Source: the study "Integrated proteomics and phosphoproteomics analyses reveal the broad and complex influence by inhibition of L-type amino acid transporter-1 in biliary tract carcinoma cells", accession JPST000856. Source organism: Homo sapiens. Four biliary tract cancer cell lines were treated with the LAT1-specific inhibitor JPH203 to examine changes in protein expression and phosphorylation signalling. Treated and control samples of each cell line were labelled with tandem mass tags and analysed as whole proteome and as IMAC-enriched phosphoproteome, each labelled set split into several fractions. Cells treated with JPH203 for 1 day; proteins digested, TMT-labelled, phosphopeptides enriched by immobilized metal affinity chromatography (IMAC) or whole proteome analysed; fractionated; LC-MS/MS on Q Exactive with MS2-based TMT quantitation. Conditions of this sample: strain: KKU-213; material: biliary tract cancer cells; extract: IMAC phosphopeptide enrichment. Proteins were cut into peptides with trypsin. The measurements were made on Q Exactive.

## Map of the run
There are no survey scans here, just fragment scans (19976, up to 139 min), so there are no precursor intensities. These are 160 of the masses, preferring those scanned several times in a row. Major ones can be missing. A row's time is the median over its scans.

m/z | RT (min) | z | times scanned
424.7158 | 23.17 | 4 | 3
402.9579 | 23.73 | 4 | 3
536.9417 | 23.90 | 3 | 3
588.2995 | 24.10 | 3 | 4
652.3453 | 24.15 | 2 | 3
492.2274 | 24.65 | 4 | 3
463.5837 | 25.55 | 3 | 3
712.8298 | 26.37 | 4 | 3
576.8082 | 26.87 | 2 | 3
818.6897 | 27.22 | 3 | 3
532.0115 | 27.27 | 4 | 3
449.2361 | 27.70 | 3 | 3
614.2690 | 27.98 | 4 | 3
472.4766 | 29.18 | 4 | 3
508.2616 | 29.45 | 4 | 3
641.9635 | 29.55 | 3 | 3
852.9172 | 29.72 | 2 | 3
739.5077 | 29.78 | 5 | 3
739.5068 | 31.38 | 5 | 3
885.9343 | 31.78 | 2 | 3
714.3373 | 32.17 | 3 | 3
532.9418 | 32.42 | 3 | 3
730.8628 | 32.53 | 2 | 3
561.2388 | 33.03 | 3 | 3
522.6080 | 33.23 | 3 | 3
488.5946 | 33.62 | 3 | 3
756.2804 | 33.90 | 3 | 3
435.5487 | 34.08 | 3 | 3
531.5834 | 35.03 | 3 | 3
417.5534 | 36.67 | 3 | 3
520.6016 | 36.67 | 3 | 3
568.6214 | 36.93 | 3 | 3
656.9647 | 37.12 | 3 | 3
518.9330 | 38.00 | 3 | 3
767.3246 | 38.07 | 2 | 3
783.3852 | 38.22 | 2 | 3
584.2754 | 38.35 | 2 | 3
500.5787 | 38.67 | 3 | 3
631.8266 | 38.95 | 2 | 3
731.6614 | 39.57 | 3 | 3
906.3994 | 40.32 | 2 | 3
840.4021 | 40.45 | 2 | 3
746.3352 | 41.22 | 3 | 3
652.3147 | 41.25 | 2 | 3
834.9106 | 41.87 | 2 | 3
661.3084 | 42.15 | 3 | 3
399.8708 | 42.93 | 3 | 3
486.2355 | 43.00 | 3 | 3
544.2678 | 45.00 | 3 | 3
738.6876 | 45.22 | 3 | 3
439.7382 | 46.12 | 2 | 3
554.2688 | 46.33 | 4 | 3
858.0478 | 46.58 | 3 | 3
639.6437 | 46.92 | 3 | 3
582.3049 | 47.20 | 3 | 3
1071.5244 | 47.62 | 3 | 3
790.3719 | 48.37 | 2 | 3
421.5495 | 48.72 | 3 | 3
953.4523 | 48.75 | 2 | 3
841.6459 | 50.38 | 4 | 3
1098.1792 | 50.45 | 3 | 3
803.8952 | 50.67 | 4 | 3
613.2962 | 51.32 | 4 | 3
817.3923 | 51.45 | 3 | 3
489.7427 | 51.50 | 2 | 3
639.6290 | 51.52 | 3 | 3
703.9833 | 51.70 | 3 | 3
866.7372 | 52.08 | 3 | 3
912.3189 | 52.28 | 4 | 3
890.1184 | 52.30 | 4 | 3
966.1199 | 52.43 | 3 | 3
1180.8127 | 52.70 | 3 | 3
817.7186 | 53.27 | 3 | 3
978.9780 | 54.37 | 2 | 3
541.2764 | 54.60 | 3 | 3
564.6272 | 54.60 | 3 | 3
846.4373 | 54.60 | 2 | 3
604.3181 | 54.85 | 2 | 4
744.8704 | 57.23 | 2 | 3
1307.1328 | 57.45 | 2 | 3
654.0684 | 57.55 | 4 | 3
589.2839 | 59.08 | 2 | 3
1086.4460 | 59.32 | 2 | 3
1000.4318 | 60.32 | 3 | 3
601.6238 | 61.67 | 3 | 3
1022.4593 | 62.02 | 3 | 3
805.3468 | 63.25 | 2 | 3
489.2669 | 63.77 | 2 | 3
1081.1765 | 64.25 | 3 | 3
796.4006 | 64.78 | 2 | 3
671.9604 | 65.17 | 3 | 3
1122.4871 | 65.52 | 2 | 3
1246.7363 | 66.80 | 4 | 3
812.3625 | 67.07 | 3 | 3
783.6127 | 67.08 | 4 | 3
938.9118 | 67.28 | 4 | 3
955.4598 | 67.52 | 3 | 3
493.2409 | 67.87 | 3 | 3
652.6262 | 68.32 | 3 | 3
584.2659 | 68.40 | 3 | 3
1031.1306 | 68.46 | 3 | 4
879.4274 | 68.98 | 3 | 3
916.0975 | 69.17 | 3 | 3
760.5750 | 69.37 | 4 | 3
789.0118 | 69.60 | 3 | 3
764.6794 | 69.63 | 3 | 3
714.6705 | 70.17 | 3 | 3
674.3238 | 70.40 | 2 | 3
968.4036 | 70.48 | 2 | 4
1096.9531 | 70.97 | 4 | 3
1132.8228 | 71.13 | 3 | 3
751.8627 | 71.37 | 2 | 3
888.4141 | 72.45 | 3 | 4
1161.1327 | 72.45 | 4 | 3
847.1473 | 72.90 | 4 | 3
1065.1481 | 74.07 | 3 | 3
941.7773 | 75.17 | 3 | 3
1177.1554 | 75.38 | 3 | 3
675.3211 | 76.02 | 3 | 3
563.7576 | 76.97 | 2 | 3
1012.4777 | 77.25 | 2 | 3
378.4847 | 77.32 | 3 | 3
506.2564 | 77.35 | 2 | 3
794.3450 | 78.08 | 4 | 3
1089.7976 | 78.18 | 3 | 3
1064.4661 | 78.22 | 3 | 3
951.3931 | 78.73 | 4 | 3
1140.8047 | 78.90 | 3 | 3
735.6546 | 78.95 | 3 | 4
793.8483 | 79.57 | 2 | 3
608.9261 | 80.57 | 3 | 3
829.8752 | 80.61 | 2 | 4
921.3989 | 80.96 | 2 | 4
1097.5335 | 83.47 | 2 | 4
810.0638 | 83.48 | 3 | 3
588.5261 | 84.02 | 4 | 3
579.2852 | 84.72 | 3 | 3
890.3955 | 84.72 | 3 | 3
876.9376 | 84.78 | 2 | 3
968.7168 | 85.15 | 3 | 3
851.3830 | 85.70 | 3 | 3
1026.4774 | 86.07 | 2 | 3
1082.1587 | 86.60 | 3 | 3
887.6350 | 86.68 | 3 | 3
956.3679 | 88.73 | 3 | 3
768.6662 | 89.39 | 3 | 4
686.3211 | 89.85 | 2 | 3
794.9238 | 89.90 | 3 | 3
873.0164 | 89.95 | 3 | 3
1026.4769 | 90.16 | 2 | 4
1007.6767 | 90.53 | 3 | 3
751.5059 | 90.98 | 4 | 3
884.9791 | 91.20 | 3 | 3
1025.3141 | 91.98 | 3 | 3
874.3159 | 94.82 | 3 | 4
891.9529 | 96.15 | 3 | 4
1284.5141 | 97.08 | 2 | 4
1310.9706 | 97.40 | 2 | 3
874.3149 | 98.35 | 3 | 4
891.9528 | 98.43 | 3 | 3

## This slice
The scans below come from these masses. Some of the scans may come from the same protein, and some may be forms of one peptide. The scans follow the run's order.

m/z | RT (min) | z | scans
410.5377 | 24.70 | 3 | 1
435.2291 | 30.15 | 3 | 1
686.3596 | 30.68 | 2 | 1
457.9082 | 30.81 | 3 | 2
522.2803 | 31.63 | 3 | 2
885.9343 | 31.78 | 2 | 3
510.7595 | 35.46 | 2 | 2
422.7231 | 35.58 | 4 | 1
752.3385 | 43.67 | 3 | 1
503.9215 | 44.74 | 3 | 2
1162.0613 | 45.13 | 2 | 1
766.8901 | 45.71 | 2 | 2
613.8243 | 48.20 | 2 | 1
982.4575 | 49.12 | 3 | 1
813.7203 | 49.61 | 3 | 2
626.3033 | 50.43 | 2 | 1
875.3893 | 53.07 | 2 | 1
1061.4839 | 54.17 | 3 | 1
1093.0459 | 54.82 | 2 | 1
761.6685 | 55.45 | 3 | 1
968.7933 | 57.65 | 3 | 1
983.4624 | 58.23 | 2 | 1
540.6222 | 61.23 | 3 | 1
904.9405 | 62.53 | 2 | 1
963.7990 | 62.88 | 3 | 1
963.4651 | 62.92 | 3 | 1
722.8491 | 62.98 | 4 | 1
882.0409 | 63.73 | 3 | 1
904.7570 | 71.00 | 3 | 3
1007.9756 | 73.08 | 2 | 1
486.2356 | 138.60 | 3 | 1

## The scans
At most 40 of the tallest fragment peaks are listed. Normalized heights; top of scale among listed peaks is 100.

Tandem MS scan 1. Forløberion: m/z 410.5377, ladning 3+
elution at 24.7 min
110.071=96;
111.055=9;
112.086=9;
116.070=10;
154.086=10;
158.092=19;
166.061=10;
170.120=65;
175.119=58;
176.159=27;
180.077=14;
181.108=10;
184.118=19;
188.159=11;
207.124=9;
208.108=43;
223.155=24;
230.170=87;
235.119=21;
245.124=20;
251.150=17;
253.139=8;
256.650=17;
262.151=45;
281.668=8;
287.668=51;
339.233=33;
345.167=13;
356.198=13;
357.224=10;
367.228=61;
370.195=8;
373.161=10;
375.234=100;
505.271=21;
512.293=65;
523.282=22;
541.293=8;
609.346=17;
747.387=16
Assignment: (+229.16)-HSS(+79.97)PHISR (prob. 55%) / (+229.16)-HS(+79.97)SPHISR (prob. 40%)
The site of the modification is ambiguous.
Explained peaks for the first candidate: y1 = 175.119; y2 = 262.151; y3 = 375.234; y4 = 512.293; y4^2 = 256.650; y5 = 609.346; b1 = 367.228; b1^2 = 184.118; y1-17 = 158.092; y2-17 = 245.124; y3-18 = 357.224; b3-98 = 523.282; a1 = 339.233; PH-28 internal = 207.124; HI-28 internal = 223.155; PH internal = 235.119; HI internal = 251.150; immonium H = 110.071; immonium R-17 = 112.086; whole tag = 230.170

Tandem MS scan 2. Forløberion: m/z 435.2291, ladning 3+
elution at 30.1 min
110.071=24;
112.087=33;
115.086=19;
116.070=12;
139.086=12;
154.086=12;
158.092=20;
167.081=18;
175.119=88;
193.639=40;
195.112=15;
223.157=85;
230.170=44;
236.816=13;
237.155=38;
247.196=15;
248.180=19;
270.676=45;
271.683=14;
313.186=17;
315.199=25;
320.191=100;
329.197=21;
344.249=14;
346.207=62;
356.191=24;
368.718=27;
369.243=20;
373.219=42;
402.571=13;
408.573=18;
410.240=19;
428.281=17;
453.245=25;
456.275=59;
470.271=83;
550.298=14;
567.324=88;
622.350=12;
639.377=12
Assignment: (+229.16)-RSPS(+79.97)PPPTR (prob. 98%)
Explained peaks: y1 = 175.119; y3 = 373.219; y4 = 470.271; y5 = 567.324; b1^2 = 193.639; b2^2 = 237.155; y1-17 = 158.092; y3-17 = 356.191; y4-17 = 453.245; y5-17 = 550.298; b2-17 = 456.275; b4-98 = 639.377; b4-98^2 = 320.191; b5-98^2 = 368.718; precursor-98^3 = 402.571; PP internal = 195.112; immonium R-17 = 112.087; whole tag = 230.170

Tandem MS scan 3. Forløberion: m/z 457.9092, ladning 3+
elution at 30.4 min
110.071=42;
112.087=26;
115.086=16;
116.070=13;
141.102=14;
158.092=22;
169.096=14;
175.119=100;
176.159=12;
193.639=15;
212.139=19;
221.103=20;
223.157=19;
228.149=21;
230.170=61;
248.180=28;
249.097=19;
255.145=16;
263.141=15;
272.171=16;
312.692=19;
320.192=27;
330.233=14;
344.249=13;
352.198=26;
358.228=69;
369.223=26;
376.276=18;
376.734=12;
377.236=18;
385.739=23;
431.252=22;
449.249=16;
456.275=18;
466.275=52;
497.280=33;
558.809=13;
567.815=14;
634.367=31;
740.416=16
Assignment: (+229.16)-RS(+79.97)PSPAPPPR at M+1 (prob. 80%) / (+229.16)-RSPS(+79.97)PAPPPR at M+1 (prob. 20%)
The site of the modification is ambiguous.
Explained peaks for the first candidate: y1 = 175.119; y2 = 272.171; y3 = 369.223; y4 = 466.275; y6 = 634.367; b1^2 = 193.639; y1-17 = 158.092; y2-17 = 255.145; y3-17 = 352.198; y4-17 = 449.249; b2-98^2 = 228.149; b4-98^2 = 320.192; immonium R-17 = 112.087; whole tag = 230.170

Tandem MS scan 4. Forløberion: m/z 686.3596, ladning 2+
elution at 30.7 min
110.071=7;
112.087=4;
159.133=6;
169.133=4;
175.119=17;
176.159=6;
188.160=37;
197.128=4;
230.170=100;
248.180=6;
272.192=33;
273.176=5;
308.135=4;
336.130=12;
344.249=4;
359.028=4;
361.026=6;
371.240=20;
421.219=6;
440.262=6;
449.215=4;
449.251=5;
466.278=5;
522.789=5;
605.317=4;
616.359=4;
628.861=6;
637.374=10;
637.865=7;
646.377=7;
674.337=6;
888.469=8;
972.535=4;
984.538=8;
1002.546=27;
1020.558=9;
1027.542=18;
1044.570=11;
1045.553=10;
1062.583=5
Assignment: (+229.16)-RS(+79.97)PSPAPPPR at M+1 (prob. 35%) / (+229.16)-RSPS(+79.97)PAPPPR at M+1 (prob. 25%) / something unlisted (prob. 40%)
The site of the modification is ambiguous.
Explained peaks for the first candidate: y1 = 175.119; y4 = 466.278; y4-17 = 449.251; immonium R-17 = 112.087; whole tag = 230.170

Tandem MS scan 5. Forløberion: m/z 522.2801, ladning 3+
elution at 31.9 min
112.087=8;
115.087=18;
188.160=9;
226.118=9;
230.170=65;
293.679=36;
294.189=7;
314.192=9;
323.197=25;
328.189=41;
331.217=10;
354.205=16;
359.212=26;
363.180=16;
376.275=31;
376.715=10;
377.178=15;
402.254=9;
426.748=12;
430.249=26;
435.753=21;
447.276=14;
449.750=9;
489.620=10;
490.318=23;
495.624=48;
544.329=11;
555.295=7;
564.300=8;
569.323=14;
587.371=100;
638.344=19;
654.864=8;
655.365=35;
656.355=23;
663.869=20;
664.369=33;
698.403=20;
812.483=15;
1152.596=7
Assignment: (+229.16)-EARS(+79.97)PQPNK(+229.16) (prob. 99%)
Explained peaks: y1 = 376.275; y2 = 490.318; y3 = 587.371; y3^2 = 294.189; y5 = 812.483; b1 = 359.212; b2 = 430.249; b3^2 = 293.679; b4^2 = 377.178; y4-17 = 698.403; b3-17 = 569.323; b4-98 = 655.365; b4-98^2 = 328.189; b5-98^2 = 376.715; a1 = 331.217; a2 = 402.254; precursor-98^3 = 489.620; PQ internal = 226.118; immonium R-17 = 112.087; whole tag = 230.170

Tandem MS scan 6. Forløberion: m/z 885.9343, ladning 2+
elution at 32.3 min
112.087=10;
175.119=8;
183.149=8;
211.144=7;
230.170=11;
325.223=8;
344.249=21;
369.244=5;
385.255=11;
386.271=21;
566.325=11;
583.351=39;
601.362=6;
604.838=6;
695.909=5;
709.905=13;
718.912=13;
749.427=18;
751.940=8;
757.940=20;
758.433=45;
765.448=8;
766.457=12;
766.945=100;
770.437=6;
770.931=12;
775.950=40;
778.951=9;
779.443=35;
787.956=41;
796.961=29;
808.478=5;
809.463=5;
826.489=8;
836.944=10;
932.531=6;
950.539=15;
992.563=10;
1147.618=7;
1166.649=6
Assignment: (+229.16)-RQS(+79.97)PS(+79.97)PSTRPIR (prob. 90%)
Explained peaks: y1 = 175.119; y3 = 385.255; y7 = 826.489; b1 = 386.271; y7-18 = 808.478; y7-17 = 809.463; y9-98 = 992.563; b3-98 = 583.351; precursor-98^2 = 836.944; immonium R-17 = 112.087; whole tag = 230.170

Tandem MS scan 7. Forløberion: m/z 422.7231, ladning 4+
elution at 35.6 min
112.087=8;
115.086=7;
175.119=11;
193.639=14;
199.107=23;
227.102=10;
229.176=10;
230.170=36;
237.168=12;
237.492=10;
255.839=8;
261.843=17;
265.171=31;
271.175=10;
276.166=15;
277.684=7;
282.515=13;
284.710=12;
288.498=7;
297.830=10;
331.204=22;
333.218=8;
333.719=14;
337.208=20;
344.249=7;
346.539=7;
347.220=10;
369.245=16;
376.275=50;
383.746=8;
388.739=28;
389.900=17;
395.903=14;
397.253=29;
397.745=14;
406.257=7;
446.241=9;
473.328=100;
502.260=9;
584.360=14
Assignment: (+229.16)-RVS(+79.97)RT(+79.97)PEPK(+229.16) (prob. 99%)
Explained peaks: y1 = 376.275; y2 = 473.328; y2^2 = 237.168; b1^2 = 193.639; y3-18 = 584.360; b3-98^2 = 277.684; b5-98^2 = 446.241; immonium R-17 = 112.087; whole tag = 230.170

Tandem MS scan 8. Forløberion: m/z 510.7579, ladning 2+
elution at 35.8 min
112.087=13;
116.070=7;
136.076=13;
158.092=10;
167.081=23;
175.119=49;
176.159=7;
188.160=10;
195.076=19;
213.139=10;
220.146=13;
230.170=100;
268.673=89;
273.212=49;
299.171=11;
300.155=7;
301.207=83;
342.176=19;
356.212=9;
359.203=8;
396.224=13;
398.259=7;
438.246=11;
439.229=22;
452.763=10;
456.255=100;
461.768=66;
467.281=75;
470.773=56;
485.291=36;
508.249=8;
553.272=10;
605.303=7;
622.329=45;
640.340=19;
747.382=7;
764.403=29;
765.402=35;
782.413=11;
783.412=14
Assignment: (+229.16)-APS(+79.97)PPSR (prob. 99%)
Explained peaks: y1 = 175.119; y3 = 359.203; y4 = 456.255; b1 = 301.207; b2 = 398.259; y1-17 = 158.092; y3-17 = 342.176; y4-18 = 438.246; y4-17 = 439.229; y6-98 = 622.329; b3-98 = 467.281; a1 = 273.212; precursor-98^2 = 461.768; immonium R-17 = 112.087; whole tag = 230.170

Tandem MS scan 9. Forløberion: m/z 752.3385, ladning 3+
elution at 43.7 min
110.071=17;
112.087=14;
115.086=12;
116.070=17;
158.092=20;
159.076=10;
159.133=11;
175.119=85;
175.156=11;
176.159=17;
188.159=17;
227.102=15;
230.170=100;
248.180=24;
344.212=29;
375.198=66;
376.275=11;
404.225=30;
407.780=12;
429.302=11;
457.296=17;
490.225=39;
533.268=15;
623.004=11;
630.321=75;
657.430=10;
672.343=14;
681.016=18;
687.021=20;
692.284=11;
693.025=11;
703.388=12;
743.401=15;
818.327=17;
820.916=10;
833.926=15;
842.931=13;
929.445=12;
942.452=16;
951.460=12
Assignment: (+229.16)-NLK(+229.16)TS(+79.97)QEGS(+79.97)SDDAER (prob. 60%) / (+229.16)-NLK(+229.16)T(+79.97)SQEGS(+79.97)SDDAER (prob. 35%)
The site of the modification is ambiguous.
Explained peaks for the first candidate: y1 = 175.119; y3 = 375.198; y4 = 490.225; y6 = 692.284; b1 = 344.212; b2 = 457.296; b3^2 = 407.780; y1-17 = 158.092; y8-98 = 818.327; a2 = 429.302; immonium R-17 = 112.087; whole tag = 230.170

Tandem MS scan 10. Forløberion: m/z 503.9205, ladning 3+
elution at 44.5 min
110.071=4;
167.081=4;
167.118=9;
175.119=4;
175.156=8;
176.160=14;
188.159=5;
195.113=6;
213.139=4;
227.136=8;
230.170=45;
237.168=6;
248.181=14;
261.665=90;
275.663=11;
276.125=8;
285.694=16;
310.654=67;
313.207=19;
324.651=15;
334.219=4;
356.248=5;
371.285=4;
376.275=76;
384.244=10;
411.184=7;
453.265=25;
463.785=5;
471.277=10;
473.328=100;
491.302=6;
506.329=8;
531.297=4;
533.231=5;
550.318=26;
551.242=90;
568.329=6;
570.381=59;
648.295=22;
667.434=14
Assignment: (+229.16)-T(+79.97)AS(+79.97)PPPPPK(+229.16) (prob. 99%)
Explained peaks: y1 = 376.275; y2 = 473.328; y2^2 = 237.168; y3 = 570.381; y3^2 = 285.694; y4 = 667.434; y4^2 = 334.219; b1 = 411.184; b2-98 = 384.244; b3-98 = 551.242; b4-98 = 648.295; PP-28 internal = 167.118; PP internal = 195.113; whole tag = 230.170

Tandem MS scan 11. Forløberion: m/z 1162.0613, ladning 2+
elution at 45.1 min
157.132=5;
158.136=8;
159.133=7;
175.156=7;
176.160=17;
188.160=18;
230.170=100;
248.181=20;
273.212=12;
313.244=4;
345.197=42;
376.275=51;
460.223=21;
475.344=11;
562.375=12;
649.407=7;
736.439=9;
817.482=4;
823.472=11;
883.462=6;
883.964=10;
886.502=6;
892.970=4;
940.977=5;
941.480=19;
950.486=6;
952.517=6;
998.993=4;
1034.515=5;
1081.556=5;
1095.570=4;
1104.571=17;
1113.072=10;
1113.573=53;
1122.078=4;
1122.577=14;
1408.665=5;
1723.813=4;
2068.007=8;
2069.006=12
Assignment: no confident match

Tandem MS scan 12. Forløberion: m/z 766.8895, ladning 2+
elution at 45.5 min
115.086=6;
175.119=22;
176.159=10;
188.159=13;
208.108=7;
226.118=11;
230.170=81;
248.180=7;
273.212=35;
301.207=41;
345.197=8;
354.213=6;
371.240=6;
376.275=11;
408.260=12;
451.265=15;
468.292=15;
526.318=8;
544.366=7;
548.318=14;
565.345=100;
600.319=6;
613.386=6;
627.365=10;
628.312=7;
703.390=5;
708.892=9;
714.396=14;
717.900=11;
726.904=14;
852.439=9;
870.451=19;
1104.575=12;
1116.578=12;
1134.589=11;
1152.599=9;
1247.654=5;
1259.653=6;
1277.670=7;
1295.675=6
Assignment: (+229.16)-APQTSSS(+79.97)PPPVR (prob. 90%) / (+229.16)-APQTSS(+79.97)SPPPVR (prob. 10%)
The site of the modification is ambiguous.
Explained peaks for the first candidate: y1 = 175.119; y3 = 371.240; y4 = 468.292; y5 = 565.345; b1 = 301.207; b3 = 526.318; b4 = 627.365; b5 = 714.396; y3-17 = 354.213; y4-17 = 451.265; y5-17 = 548.318; y11-98 = 1134.589; b7-98 = 870.451; a1 = 273.212; precursor-98^2 = 717.900; PQ internal = 226.118; whole tag = 230.170

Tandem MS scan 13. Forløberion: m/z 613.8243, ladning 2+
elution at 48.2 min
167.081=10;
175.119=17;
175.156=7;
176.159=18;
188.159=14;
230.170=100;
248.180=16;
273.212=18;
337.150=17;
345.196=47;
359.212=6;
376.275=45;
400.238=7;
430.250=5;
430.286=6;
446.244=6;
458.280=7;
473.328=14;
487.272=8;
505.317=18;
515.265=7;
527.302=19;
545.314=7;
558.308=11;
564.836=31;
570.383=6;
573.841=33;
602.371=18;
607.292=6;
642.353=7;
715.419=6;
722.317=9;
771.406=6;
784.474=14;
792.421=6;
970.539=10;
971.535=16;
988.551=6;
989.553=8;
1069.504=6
Assignment: (+229.16)-EAGAIIST(+79.97)R (prob. 60%) / (+229.16)-EAGAIIS(+79.97)TR (prob. 20%) / something unlisted (prob. 20%)
The site of the modification is ambiguous.
Explained peaks for the first candidate: y1 = 175.119; b1 = 359.212; b2 = 430.250; b3 = 487.272; b4 = 558.308; b6 = 784.474; precursor-98^2 = 564.836; whole tag = 230.170

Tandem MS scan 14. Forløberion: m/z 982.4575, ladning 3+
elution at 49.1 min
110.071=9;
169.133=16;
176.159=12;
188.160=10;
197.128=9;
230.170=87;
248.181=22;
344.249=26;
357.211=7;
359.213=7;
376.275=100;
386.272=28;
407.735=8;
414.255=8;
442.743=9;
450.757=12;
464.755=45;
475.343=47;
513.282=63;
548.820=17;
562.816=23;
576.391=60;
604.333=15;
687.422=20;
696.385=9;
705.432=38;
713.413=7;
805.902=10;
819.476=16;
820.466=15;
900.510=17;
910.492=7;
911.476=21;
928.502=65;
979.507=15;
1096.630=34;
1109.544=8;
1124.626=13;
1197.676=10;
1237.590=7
Assignment: (+229.16)-RPTETNPVT(+79.97)SNSDEEC(+57.02)NETVK(+229.16) (prob. 80%) / (+229.16)-RPTETNPVTS(+79.97)NSDEEC(+57.02)NETVK(+229.16) (prob. 10%) / (+229.16)-RPTETNPVTSNS(+79.97)DEEC(+57.02)NETVK(+229.16) (prob. 10%)
The site of the modification is ambiguous.
Explained peaks for the first candidate: y1 = 376.275; y2 = 475.343; y3 = 576.391; y4 = 705.432; y5 = 819.476; y6 = 979.507; y8 = 1237.590; b1 = 386.272; b4 = 713.413; b4^2 = 357.211; b5^2 = 407.735; b6 = 928.502; b6^2 = 464.755; b7^2 = 513.282; b8 = 1124.626; b8^2 = 562.816; y4-18 = 687.422; b4-17 = 696.385; b6-18 = 910.492; b6-17 = 911.476; b9-98^2 = 604.333; b13-98^2 = 805.902; a6 = 900.510; a8 = 1096.630; PV-28 internal = 169.133; PV internal = 197.128; whole tag = 230.170

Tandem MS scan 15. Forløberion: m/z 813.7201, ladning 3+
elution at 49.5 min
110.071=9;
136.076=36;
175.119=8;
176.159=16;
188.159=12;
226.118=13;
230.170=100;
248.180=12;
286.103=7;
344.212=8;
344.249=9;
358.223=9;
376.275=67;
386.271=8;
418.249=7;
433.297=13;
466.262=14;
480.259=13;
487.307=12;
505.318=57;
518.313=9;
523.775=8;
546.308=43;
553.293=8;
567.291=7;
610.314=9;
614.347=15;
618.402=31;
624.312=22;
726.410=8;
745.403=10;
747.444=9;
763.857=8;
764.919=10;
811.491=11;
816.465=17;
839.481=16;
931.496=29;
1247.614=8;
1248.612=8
Assignment: (+229.16)-RQTQSESSNYDS(+79.97)ELEK(+229.16) (prob. 98%)
Explained peaks: y1 = 376.275; y2 = 505.318; y3 = 618.402; y4 = 747.444; b1 = 386.271; b6^2 = 480.259; b7^2 = 523.775; b8^2 = 567.291; b9 = 1247.614; b9^2 = 624.312; y2-18 = 487.307; y5-98 = 816.465; y6-98 = 931.496; b4-17 = 726.410; immonium Y = 136.076; whole tag = 230.170; b9 iso1 = 1248.612

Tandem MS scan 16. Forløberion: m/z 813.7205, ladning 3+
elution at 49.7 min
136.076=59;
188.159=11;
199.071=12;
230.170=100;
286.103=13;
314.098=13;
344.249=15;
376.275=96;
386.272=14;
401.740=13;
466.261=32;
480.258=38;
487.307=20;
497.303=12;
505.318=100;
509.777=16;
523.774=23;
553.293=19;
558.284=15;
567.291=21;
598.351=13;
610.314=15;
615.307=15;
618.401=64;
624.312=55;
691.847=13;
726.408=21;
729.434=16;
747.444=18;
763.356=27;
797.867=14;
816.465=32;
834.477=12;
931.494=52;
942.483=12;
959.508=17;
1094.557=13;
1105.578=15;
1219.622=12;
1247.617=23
The same precursor as scan 15 and at about the same time. Recurring here: scan 15's b7^2, b8^2, b9, b9^2, y1, y2, y3 and y4.
Assignment: (+229.16)-RQTQSESSNYDS(+79.97)ELEK(+229.16) (prob. 99%)
Explained peaks: y1 = 376.275; y2 = 505.318; y3 = 618.401; y4 = 747.444; b1 = 386.272; b6 = 959.508; b6^2 = 480.258; b7^2 = 523.774; b8^2 = 567.291; b9 = 1247.617; b9^2 = 624.312; b11^2 = 763.356; y2-18 = 487.307; y4-18 = 729.434; y5-98 = 816.465; y6-98 = 931.494; y7-98 = 1094.557; b2-17 = 497.303; b3-17 = 598.351; b4-17 = 726.408; b6-17 = 942.483; b8-18^2 = 558.284; b9-18^2 = 615.307; b12-98^2 = 797.867; a9 = 1219.622; immonium Y = 136.076; whole tag = 230.170

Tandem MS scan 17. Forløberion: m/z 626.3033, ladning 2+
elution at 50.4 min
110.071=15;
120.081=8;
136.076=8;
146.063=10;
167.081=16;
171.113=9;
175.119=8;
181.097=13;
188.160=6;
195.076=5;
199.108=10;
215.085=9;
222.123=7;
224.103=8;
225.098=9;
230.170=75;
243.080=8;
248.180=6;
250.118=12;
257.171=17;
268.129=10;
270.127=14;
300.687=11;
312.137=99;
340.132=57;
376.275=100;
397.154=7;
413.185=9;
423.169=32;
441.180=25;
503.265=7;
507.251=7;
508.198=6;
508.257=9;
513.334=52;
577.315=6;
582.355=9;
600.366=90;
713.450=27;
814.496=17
Assignment: (+42.01)-MS(+79.97)PTISHK(+229.16) (prob. 98%)
Explained peaks: y1 = 376.275; y2 = 513.334; y3 = 600.366; y4 = 713.450; y5 = 814.496; y3-18 = 582.355; b2-98 = 243.080; b3-98 = 340.132; b4-98 = 441.180; a1 = 146.063; precursor-98^2 = 577.315; PT-28 internal = 171.113; PT-18 internal = 181.097; PT internal = 199.108; SH internal = 225.098; immonium H = 110.071; whole tag = 230.170

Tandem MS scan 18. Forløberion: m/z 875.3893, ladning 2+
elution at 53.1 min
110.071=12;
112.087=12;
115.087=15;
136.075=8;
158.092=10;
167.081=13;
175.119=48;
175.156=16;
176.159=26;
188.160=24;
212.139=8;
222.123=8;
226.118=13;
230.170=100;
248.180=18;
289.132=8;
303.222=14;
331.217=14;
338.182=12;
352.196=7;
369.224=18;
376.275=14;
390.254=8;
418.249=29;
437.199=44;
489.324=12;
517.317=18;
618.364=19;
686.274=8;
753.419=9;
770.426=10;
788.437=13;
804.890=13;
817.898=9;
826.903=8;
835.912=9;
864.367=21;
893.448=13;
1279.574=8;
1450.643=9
Assignment: (+229.16)-TSVTTS(+79.97)PQSDMMR (prob. 85%) / (+229.16)-TSVTT(+79.97)SPQSDMMR (prob. 10%)
The site of the modification is ambiguous.
Explained peaks for the first candidate: y1 = 175.119; y3 = 437.199; y7 = 864.367; b1 = 331.217; b2 = 418.249; b3 = 517.317; b4 = 618.364; y1-17 = 158.092; y2-17 = 289.132; b6-98 = 788.437; a1 = 303.222; a2 = 390.254; a3 = 489.324; immonium R-17 = 112.087; whole tag = 230.170

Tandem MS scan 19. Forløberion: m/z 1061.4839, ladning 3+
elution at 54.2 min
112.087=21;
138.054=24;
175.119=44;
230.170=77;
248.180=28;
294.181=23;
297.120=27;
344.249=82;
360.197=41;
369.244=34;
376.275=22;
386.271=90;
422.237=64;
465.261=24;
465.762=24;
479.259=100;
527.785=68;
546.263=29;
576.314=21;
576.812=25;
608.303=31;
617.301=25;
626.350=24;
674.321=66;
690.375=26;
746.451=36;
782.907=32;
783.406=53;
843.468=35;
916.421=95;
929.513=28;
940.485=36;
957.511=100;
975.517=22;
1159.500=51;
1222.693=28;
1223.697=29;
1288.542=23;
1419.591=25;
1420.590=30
Assignment: none found

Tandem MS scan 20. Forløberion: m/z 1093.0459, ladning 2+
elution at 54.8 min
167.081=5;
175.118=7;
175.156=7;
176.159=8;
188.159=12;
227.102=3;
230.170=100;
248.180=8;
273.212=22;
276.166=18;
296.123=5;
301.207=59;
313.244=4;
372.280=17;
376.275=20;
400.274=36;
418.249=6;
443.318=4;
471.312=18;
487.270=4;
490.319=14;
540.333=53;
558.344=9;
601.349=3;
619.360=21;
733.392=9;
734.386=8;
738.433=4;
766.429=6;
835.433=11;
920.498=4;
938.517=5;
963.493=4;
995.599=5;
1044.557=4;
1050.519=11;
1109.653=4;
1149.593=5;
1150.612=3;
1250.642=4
Assignment: (+229.16)-AVAS(+79.97)PEATVSQTDENK(+229.16) (prob. 98%)
Explained peaks: y1 = 376.275; y2 = 490.319; y3 = 619.360; y4 = 734.386; y5 = 835.433; y6 = 963.493; y7 = 1050.519; y8 = 1149.593; y9 = 1250.642; b1 = 301.207; b2 = 400.274; b3 = 471.312; y3-18 = 601.349; b4-98 = 540.333; b6-98 = 766.429; b8-98 = 938.517; a1 = 273.212; a2 = 372.280; a3 = 443.318; PE internal = 227.102; whole tag = 230.170

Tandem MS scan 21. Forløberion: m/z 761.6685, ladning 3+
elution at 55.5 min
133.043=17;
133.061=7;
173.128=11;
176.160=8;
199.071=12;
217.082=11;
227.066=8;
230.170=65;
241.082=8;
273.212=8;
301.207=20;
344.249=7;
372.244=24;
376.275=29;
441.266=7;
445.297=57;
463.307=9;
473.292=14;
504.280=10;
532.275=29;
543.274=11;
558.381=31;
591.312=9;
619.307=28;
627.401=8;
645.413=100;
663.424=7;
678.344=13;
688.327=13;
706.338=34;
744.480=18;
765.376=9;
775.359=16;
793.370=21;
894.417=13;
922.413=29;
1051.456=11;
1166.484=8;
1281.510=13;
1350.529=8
Assignment: (+229.16)-AAC(+57.02)SSSEEDDC(+57.02)VSLS(+79.97)K(+229.16) (prob. 99%)
Explained peaks: y1 = 376.275; y2 = 543.274; b1 = 301.207; b2 = 372.244; b3 = 532.275; b4 = 619.307; b5 = 706.338; b6 = 793.370; b7 = 922.413; b8 = 1051.456; b9 = 1166.484; b10 = 1281.510; y2-98 = 445.297; y3-98 = 558.381; y4-98 = 645.413; y5-98 = 744.480; b5-18 = 688.327; b6-18 = 775.359; a1 = 273.212; a2 = 344.249; a3 = 504.280; a4 = 591.312; a5 = 678.344; a6 = 765.376; a7 = 894.417; SE-18 internal = 199.071; SE internal = 217.082; immonium C(cam) = 133.043; whole tag = 230.170

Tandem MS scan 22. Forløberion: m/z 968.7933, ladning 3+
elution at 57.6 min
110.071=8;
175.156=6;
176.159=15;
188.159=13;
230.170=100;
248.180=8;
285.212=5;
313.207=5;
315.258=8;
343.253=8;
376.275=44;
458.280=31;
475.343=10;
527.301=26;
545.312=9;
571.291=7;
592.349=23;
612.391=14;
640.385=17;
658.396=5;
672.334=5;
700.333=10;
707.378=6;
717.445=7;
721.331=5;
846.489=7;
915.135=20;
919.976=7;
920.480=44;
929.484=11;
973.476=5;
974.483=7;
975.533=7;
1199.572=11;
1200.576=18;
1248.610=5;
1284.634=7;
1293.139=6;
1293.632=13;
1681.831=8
Assignment: (+229.16)-M(+15.99)EEES(+79.97)QSQGRDLTLEENQVK(+229.16) (prob. 45%) / (+229.16)-M(+15.99)EEESQSQGRDLT(+79.97)LEENQVK(+229.16) (prob. 30%) / (+229.16)-M(+15.99)EEESQS(+79.97)QGRDLTLEENQVK(+229.16) (prob. 15%)
The site of the modification is ambiguous.
Explained peaks for the first candidate: y1 = 376.275; y2 = 475.343; y4 = 717.445; y5 = 846.489; y6 = 975.533; b3-64 = 571.291; b4-64 = 700.333; whole tag = 230.170

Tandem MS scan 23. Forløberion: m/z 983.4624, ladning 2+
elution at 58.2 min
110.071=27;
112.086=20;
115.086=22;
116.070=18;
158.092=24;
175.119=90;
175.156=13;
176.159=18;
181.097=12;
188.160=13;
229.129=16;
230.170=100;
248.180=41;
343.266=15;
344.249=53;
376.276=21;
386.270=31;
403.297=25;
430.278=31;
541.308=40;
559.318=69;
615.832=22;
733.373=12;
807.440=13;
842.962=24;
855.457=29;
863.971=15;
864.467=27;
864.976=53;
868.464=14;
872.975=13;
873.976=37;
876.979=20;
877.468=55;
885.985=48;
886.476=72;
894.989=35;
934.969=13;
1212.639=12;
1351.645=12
Assignment: (+229.16)-RS(+79.97)RPTS(+79.97)FADELAAR (prob. 40%) / (+229.16)-RS(+79.97)RPT(+79.97)SFADELAAR (prob. 30%) / (+229.16)-RSRPT(+79.97)S(+79.97)FADELAAR (prob. 20%)
The site of the modification is ambiguous.
Explained peaks for the first candidate: y1 = 175.119; y4 = 430.278; y5 = 559.318; b1 = 386.270; y1-17 = 158.092; y2-17 = 229.129; y5-18 = 541.308; immonium R-17 = 112.086; whole tag = 230.170

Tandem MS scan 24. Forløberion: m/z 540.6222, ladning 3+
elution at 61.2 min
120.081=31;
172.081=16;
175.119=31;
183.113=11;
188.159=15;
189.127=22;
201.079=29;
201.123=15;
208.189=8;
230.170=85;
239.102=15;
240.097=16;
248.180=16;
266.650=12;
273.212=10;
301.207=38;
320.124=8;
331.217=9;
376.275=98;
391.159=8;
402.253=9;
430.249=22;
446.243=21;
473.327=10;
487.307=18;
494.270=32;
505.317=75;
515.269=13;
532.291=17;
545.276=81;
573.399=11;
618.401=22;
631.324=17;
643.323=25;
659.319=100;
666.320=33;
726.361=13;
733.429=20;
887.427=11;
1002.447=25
Assignment: (+229.16)-AEDNLDDLEK(+229.16) (prob. 99%)
Explained peaks: y1 = 376.275; y2 = 505.317; y3 = 618.401; y4 = 733.429; b1 = 301.207; b2 = 430.249; b3 = 545.276; b4 = 659.319; b6 = 887.427; b7 = 1002.447; y2-18 = 487.307; a1 = 273.212; a2 = 402.253; a4 = 631.324; whole tag = 230.170

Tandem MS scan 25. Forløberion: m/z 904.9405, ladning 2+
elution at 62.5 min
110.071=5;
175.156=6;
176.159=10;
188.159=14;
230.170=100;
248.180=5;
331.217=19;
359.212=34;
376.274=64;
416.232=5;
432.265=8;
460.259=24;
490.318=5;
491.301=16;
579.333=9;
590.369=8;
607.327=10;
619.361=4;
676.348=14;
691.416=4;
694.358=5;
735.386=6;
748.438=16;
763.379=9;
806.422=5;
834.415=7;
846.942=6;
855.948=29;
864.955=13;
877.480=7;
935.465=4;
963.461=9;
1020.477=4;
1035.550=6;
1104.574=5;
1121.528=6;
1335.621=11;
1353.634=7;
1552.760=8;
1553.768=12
Assignment: (+229.16)-ETFSS(+79.97)AEGTVDK(+229.16) (prob. 55%) / (+229.16)-ETFS(+79.97)SAEGTVDK(+229.16) (prob. 45%)
The site of the modification is ambiguous.
Explained peaks for the first candidate: y1 = 376.274; y2 = 491.301; y3 = 590.369; y4 = 691.416; y5 = 748.438; y6 = 877.480; b1 = 359.212; b2 = 460.259; b3 = 607.327; b4 = 694.358; y9-98 = 1104.574; b4-18 = 676.348; b5-98 = 763.379; b6-98 = 834.415; b7-98 = 963.461; b8-98 = 1020.477; b9-98 = 1121.528; b11-98 = 1335.621; a1 = 331.217; a2 = 432.265; a3 = 579.333; precursor-98^2 = 855.948; whole tag = 230.170

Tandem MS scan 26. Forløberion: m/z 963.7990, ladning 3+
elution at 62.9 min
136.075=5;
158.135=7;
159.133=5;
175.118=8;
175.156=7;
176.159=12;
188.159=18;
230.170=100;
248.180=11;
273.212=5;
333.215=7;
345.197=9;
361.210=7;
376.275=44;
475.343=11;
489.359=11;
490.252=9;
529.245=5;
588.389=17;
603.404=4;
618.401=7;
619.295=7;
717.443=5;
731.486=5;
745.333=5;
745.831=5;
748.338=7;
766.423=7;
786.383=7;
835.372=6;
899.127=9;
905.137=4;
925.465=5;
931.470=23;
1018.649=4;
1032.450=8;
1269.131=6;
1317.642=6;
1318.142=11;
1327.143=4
Assignment: (+229.16)-MEEESQS(+79.97)QGRDLTLEENQVK(+229.16) at M+1 (prob. 55%) / (+229.16)-MEEESQSQGRDLT(+79.97)LEENQVK(+229.16) at M+1 (prob. 35%) / (+229.16)-MEEES(+79.97)QSQGRDLTLEENQVK(+229.16) at M+1 (prob. 5%)
The site of the modification is ambiguous.
Explained peaks for the first candidate: y1 = 376.275; y2 = 475.343; y3 = 603.404; y4 = 717.443; b1 = 361.210; b2 = 490.252; b3 = 619.295; b4 = 748.338; b5 = 835.372; b7-98 = 1032.450; a1 = 333.215; whole tag = 230.170

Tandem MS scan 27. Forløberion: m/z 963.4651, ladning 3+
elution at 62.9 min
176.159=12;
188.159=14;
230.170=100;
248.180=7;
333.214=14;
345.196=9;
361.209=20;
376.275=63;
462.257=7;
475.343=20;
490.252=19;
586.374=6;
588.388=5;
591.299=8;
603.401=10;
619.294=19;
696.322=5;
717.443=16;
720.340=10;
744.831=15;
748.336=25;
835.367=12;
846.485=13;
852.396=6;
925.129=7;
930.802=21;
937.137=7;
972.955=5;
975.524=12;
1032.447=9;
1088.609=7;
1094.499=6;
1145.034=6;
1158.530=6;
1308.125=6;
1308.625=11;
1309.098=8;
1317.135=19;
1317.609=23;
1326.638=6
Assignment: (+229.16)-MEEESQS(+79.97)QGRDLTLEENQVK(+229.16) (prob. 85%) / (+229.16)-MEEESQSQGRDLT(+79.97)LEENQVK(+229.16) (prob. 10%)
The site of the modification is ambiguous.
Explained peaks for the first candidate: y1 = 376.275; y2 = 475.343; y3 = 603.401; y4 = 717.443; y5 = 846.485; y6 = 975.524; y7 = 1088.609; b1 = 361.209; b2 = 490.252; b3 = 619.294; b4 = 748.336; b5 = 835.367; y3-17 = 586.374; b7-98 = 1032.447; b11-98^2 = 744.831; b15-98^2 = 972.955; b17-98^2 = 1094.499; b18-98^2 = 1158.530; a1 = 333.214; a2 = 462.257; a3 = 591.299; a4 = 720.340; precursor-98^3 = 930.802; whole tag = 230.170

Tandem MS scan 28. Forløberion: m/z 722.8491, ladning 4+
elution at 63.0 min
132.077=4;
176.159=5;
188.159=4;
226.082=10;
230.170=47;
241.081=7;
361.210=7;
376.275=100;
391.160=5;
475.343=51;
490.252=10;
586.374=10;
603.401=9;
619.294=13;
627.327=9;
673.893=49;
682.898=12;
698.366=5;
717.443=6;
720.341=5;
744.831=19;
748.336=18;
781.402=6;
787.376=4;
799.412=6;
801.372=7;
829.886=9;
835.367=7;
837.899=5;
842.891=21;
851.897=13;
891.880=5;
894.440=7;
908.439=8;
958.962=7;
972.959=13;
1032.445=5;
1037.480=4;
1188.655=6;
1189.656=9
The same neutral mass as scan 27, in a different charge state and at about the same time. Recurring here: that scan's b2, b3, b4, b5, y1, y2, y3 and y4.
Assignment: (+229.16)-MEEESQS(+79.97)QGRDLTLEENQVK(+229.16) (prob. 95%) / (+229.16)-MEEES(+79.97)QSQGRDLTLEENQVK(+229.16) (prob. 5%)
The site of the modification is ambiguous.
Explained peaks for the first candidate: y1 = 376.275; y2 = 475.343; y3 = 603.401; y4 = 717.443; y8 = 1189.656; b1 = 361.210; b2 = 490.252; b3 = 619.294; b4 = 748.336; b5 = 835.367; y3-17 = 586.374; b7-98 = 1032.445; b11-98^2 = 744.831; b12-98^2 = 801.372; b13-98^2 = 851.897; b13-18^2 = 891.880; b14-98^2 = 908.439; b15-98^2 = 972.959; b16-98^2 = 1037.480; a4 = 720.341; whole tag = 230.170

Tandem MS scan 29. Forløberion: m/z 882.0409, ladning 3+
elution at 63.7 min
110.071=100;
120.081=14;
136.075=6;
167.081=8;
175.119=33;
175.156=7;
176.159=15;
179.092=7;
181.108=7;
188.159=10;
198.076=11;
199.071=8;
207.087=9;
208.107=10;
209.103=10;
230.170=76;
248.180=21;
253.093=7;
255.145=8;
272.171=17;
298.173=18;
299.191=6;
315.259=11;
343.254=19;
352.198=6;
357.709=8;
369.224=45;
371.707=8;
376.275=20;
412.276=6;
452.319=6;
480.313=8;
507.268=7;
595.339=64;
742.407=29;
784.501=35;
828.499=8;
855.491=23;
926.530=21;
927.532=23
Assignment: (+229.16)-LHDFLAHS(+79.97)SEESEETSS(+79.97)PPR (prob. 15%) / (+229.16)-LHDFLAHSSEES(+79.97)EETSS(+79.97)PPR (prob. 15%) / (+229.16)-LHDFLAHSS(+79.97)EESEETSS(+79.97)PPR (prob. 15%) / (+229.16)-LHDFLAHSSEESEET(+79.97)SS(+79.97)PPR (prob. 10%) / something unlisted (prob. 45%)
The site of the modification is ambiguous.
Explained peaks for the first candidate: y1 = 175.119; y2 = 272.171; y3 = 369.224; b1 = 343.254; b2 = 480.313; b3 = 595.339; b3^2 = 298.173; b4 = 742.407; b4^2 = 371.707; b5 = 855.491; b6 = 926.530; y2-17 = 255.145; y3-17 = 352.198; a1 = 315.259; a2 = 452.319; AH-28 internal = 181.108; AH internal = 209.103; HD internal = 253.093; immonium H = 110.071; immonium F = 120.081; whole tag = 230.170; b6 iso1 = 927.532

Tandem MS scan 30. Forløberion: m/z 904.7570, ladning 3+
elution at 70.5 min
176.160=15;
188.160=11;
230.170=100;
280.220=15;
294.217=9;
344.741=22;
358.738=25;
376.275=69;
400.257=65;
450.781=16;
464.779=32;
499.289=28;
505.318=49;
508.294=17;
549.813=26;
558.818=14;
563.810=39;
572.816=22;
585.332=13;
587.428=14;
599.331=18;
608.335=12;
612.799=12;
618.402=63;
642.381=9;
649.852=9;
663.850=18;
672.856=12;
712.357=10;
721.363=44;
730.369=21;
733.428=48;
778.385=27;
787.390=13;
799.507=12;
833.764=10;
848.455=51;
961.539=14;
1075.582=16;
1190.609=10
Against scan 24, this peptide measures about 1092.40 Da heavier. Recurring here: that scan's y1, y2, y3 and y4.
Assignment: (+229.16)-K(+229.16)ET(+79.97)ES(+79.97)EAEDNLDDLEK(+229.16) (prob. 99%)
Explained peaks: y1 = 376.275; y2 = 505.318; y3 = 618.402; y4 = 733.428; y5 = 848.455; y6 = 961.539; y7 = 1075.582; y8 = 1190.609; b1 = 587.428; b1^2 = 294.217; b2^2 = 358.738; b3-98 = 799.507; b3-98^2 = 400.257; b4-98^2 = 464.779; b6-98^2 = 612.799; whole tag = 230.170

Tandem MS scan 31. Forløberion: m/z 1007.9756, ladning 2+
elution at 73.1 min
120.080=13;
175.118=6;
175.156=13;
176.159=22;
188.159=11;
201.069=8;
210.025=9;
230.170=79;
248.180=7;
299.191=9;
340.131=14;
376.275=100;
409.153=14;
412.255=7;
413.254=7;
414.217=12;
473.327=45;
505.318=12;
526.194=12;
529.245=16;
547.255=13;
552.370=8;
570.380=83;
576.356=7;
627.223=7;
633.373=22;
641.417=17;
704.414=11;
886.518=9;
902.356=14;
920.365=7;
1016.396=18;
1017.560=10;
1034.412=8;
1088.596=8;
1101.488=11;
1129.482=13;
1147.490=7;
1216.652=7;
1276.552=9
Assignment: (+229.16)-S(+79.97)DDEEDNLFAPPK(+229.16) (prob. 99%)
Explained peaks: y1 = 376.275; y2 = 473.327; y3 = 570.380; y4 = 641.417; b3 = 627.223; y3-18 = 552.370; b2-98 = 414.217; b3-98 = 529.245; b6-98 = 902.356; b7-98 = 1016.396; b8-98 = 1129.482; b9-98 = 1276.552; immonium F = 120.080; whole tag = 230.170

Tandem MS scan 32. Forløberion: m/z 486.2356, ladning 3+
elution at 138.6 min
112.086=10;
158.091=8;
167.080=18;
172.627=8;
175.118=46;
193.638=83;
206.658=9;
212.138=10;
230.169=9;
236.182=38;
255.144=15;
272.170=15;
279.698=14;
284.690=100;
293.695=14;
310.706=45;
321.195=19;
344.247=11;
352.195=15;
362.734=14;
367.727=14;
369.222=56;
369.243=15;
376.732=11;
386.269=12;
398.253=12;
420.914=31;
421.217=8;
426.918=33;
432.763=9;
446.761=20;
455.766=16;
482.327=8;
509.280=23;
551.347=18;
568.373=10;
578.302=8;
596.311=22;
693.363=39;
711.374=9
Assignment: (+229.16)-RLS(+79.97)PSAS(+79.97)PPR (prob. 95%)
Explained peaks: y1 = 175.118; y2 = 272.170; y3 = 369.222; b1 = 386.269; b1^2 = 193.638; y1-17 = 158.091; y2-17 = 255.144; y3-17 = 352.195; y5-98 = 509.280; y6-98 = 596.311; y7-98 = 693.363; b2-17 = 482.327; b3-98 = 568.373; b3-98^2 = 284.690; b5-98^2 = 376.732; immonium R-17 = 112.086; whole tag = 230.169

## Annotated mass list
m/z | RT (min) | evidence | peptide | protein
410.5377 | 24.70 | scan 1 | (+229.16)-HSS(+79.97)PHISR (site uncertain) | CCNT2
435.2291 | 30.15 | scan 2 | (+229.16)-RSPS(+79.97)PPPTR | SRRM1
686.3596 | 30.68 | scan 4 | (+229.16)-RS(+79.97)PSPAPPPR at M+1 (only a guess) | SRRM1, if the peptide is right
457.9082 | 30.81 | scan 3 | (+229.16)-RS(+79.97)PSPAPPPR at M+1 (site uncertain) | SRRM1
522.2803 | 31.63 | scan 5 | (+229.16)-EARS(+79.97)PQPNK(+229.16) | SRRM1
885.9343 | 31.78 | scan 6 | (+229.16)-RQS(+79.97)PS(+79.97)PSTRPIR | SRRM1
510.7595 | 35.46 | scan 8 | (+229.16)-APS(+79.97)PPSR | GPRIN1
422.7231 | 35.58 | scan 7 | (+229.16)-RVS(+79.97)RT(+79.97)PEPK(+229.16) | SRRM1
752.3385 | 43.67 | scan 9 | (+229.16)-NLK(+229.16)TS(+79.97)QEGS(+79.97)SDDAER (site uncertain) | ATRX
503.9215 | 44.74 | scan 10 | (+229.16)-T(+79.97)AS(+79.97)PPPPPK(+229.16) | SRRM1
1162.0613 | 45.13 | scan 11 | unknown | -
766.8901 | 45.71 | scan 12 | (+229.16)-APQTSSS(+79.97)PPPVR (site uncertain) | SRRM1
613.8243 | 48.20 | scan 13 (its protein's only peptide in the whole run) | (+229.16)-EAGAIIST(+79.97)R (uncertain) | ACOT7L (or a close relative), if the peptide is right (rests on one peptide)
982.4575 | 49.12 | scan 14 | (+229.16)-RPTETNPVT(+79.97)SNSDEEC(+57.02)NETVK(+229.16) (site uncertain) | ATRX
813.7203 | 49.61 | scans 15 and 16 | (+229.16)-RQTQSESSNYDS(+79.97)ELEK(+229.16) | ATRX
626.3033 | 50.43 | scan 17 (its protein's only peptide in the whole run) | (+42.01)-MS(+79.97)PTISHK(+229.16) | SLC33A1 (rests on one peptide)
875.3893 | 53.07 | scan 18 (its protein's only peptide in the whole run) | (+229.16)-TSVTTS(+79.97)PQSDMMR (site uncertain) | MCM3AP (rests on one peptide)
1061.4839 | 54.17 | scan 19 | unknown | -
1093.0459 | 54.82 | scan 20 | (+229.16)-AVAS(+79.97)PEATVSQTDENK(+229.16) | WASHC2A (or a close relative)
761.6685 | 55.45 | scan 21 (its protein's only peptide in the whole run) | (+229.16)-AAC(+57.02)SSSEEDDC(+57.02)VSLS(+79.97)K(+229.16) | MTFR1L (rests on one peptide)
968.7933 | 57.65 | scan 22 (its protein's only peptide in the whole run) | (+229.16)-M(+15.99)EEES(+79.97)QSQGRDLTLEENQVK(+229.16) (site uncertain) | SMC1A (rests on one peptide)
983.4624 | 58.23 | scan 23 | (+229.16)-RS(+79.97)RPTS(+79.97)FADELAAR (site uncertain) | WASHC2A (or a close relative)
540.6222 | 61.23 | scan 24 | (+229.16)-AEDNLDDLEK(+229.16) | SRRM1
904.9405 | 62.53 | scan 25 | (+229.16)-ETFSS(+79.97)AEGTVDK(+229.16) (site uncertain) | ATRX
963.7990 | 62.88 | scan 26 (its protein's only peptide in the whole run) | (+229.16)-MEEESQS(+79.97)QGRDLTLEENQVK(+229.16) at M+1 (site uncertain) | SMC1A (rests on one peptide)
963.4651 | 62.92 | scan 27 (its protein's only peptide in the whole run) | (+229.16)-MEEESQS(+79.97)QGRDLTLEENQVK(+229.16) (site uncertain) | SMC1A (rests on one peptide)
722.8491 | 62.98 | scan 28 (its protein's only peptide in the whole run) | (+229.16)-MEEESQS(+79.97)QGRDLTLEENQVK(+229.16) (site uncertain) | SMC1A (rests on one peptide)
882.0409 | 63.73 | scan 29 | (+229.16)-LHDFLAHS(+79.97)SEESEETSS(+79.97)PPR (only a guess) | ATRX, if the peptide is right
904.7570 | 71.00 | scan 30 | (+229.16)-K(+229.16)ET(+79.97)ES(+79.97)EAEDNLDDLEK(+229.16) | SRRM1
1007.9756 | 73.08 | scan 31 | (+229.16)-S(+79.97)DDEEDNLFAPPK(+229.16) | WASHC2A (or a close relative)
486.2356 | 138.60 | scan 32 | (+229.16)-RLS(+79.97)PSAS(+79.97)PPR | SRRM1

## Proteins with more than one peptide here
- Scans 2, 3, 5, 6, 7, 10, 12, 24, 30 and 32: 10 peptides of Serine/arginine repetitive matrix protein 1 (SRRM1, Q8IYB3). These scans cover residues 387-396, 548-556, 559-568, 614-622, 672-680, 690-701, 711-731 and 870-885 of its 904 residues. Scan 4 may belong here too.
- Scans 9, 14, 15, 16 and 25: 4 peptides of Transcriptional regulator ATRX (ATRX, P46100). These scans cover residues 666-686, 808-823, 867-881 and 886-897 of its 2492 residues. Scan 29 may belong here too.
- Scans 20, 23 and 31: 3 peptides of WASH complex subunit 2A (WASHC2A, Q641Q2). These scans cover residues 283-296, 333-345 and 495-510 of its 1341 residues. Each could also come from a close relative.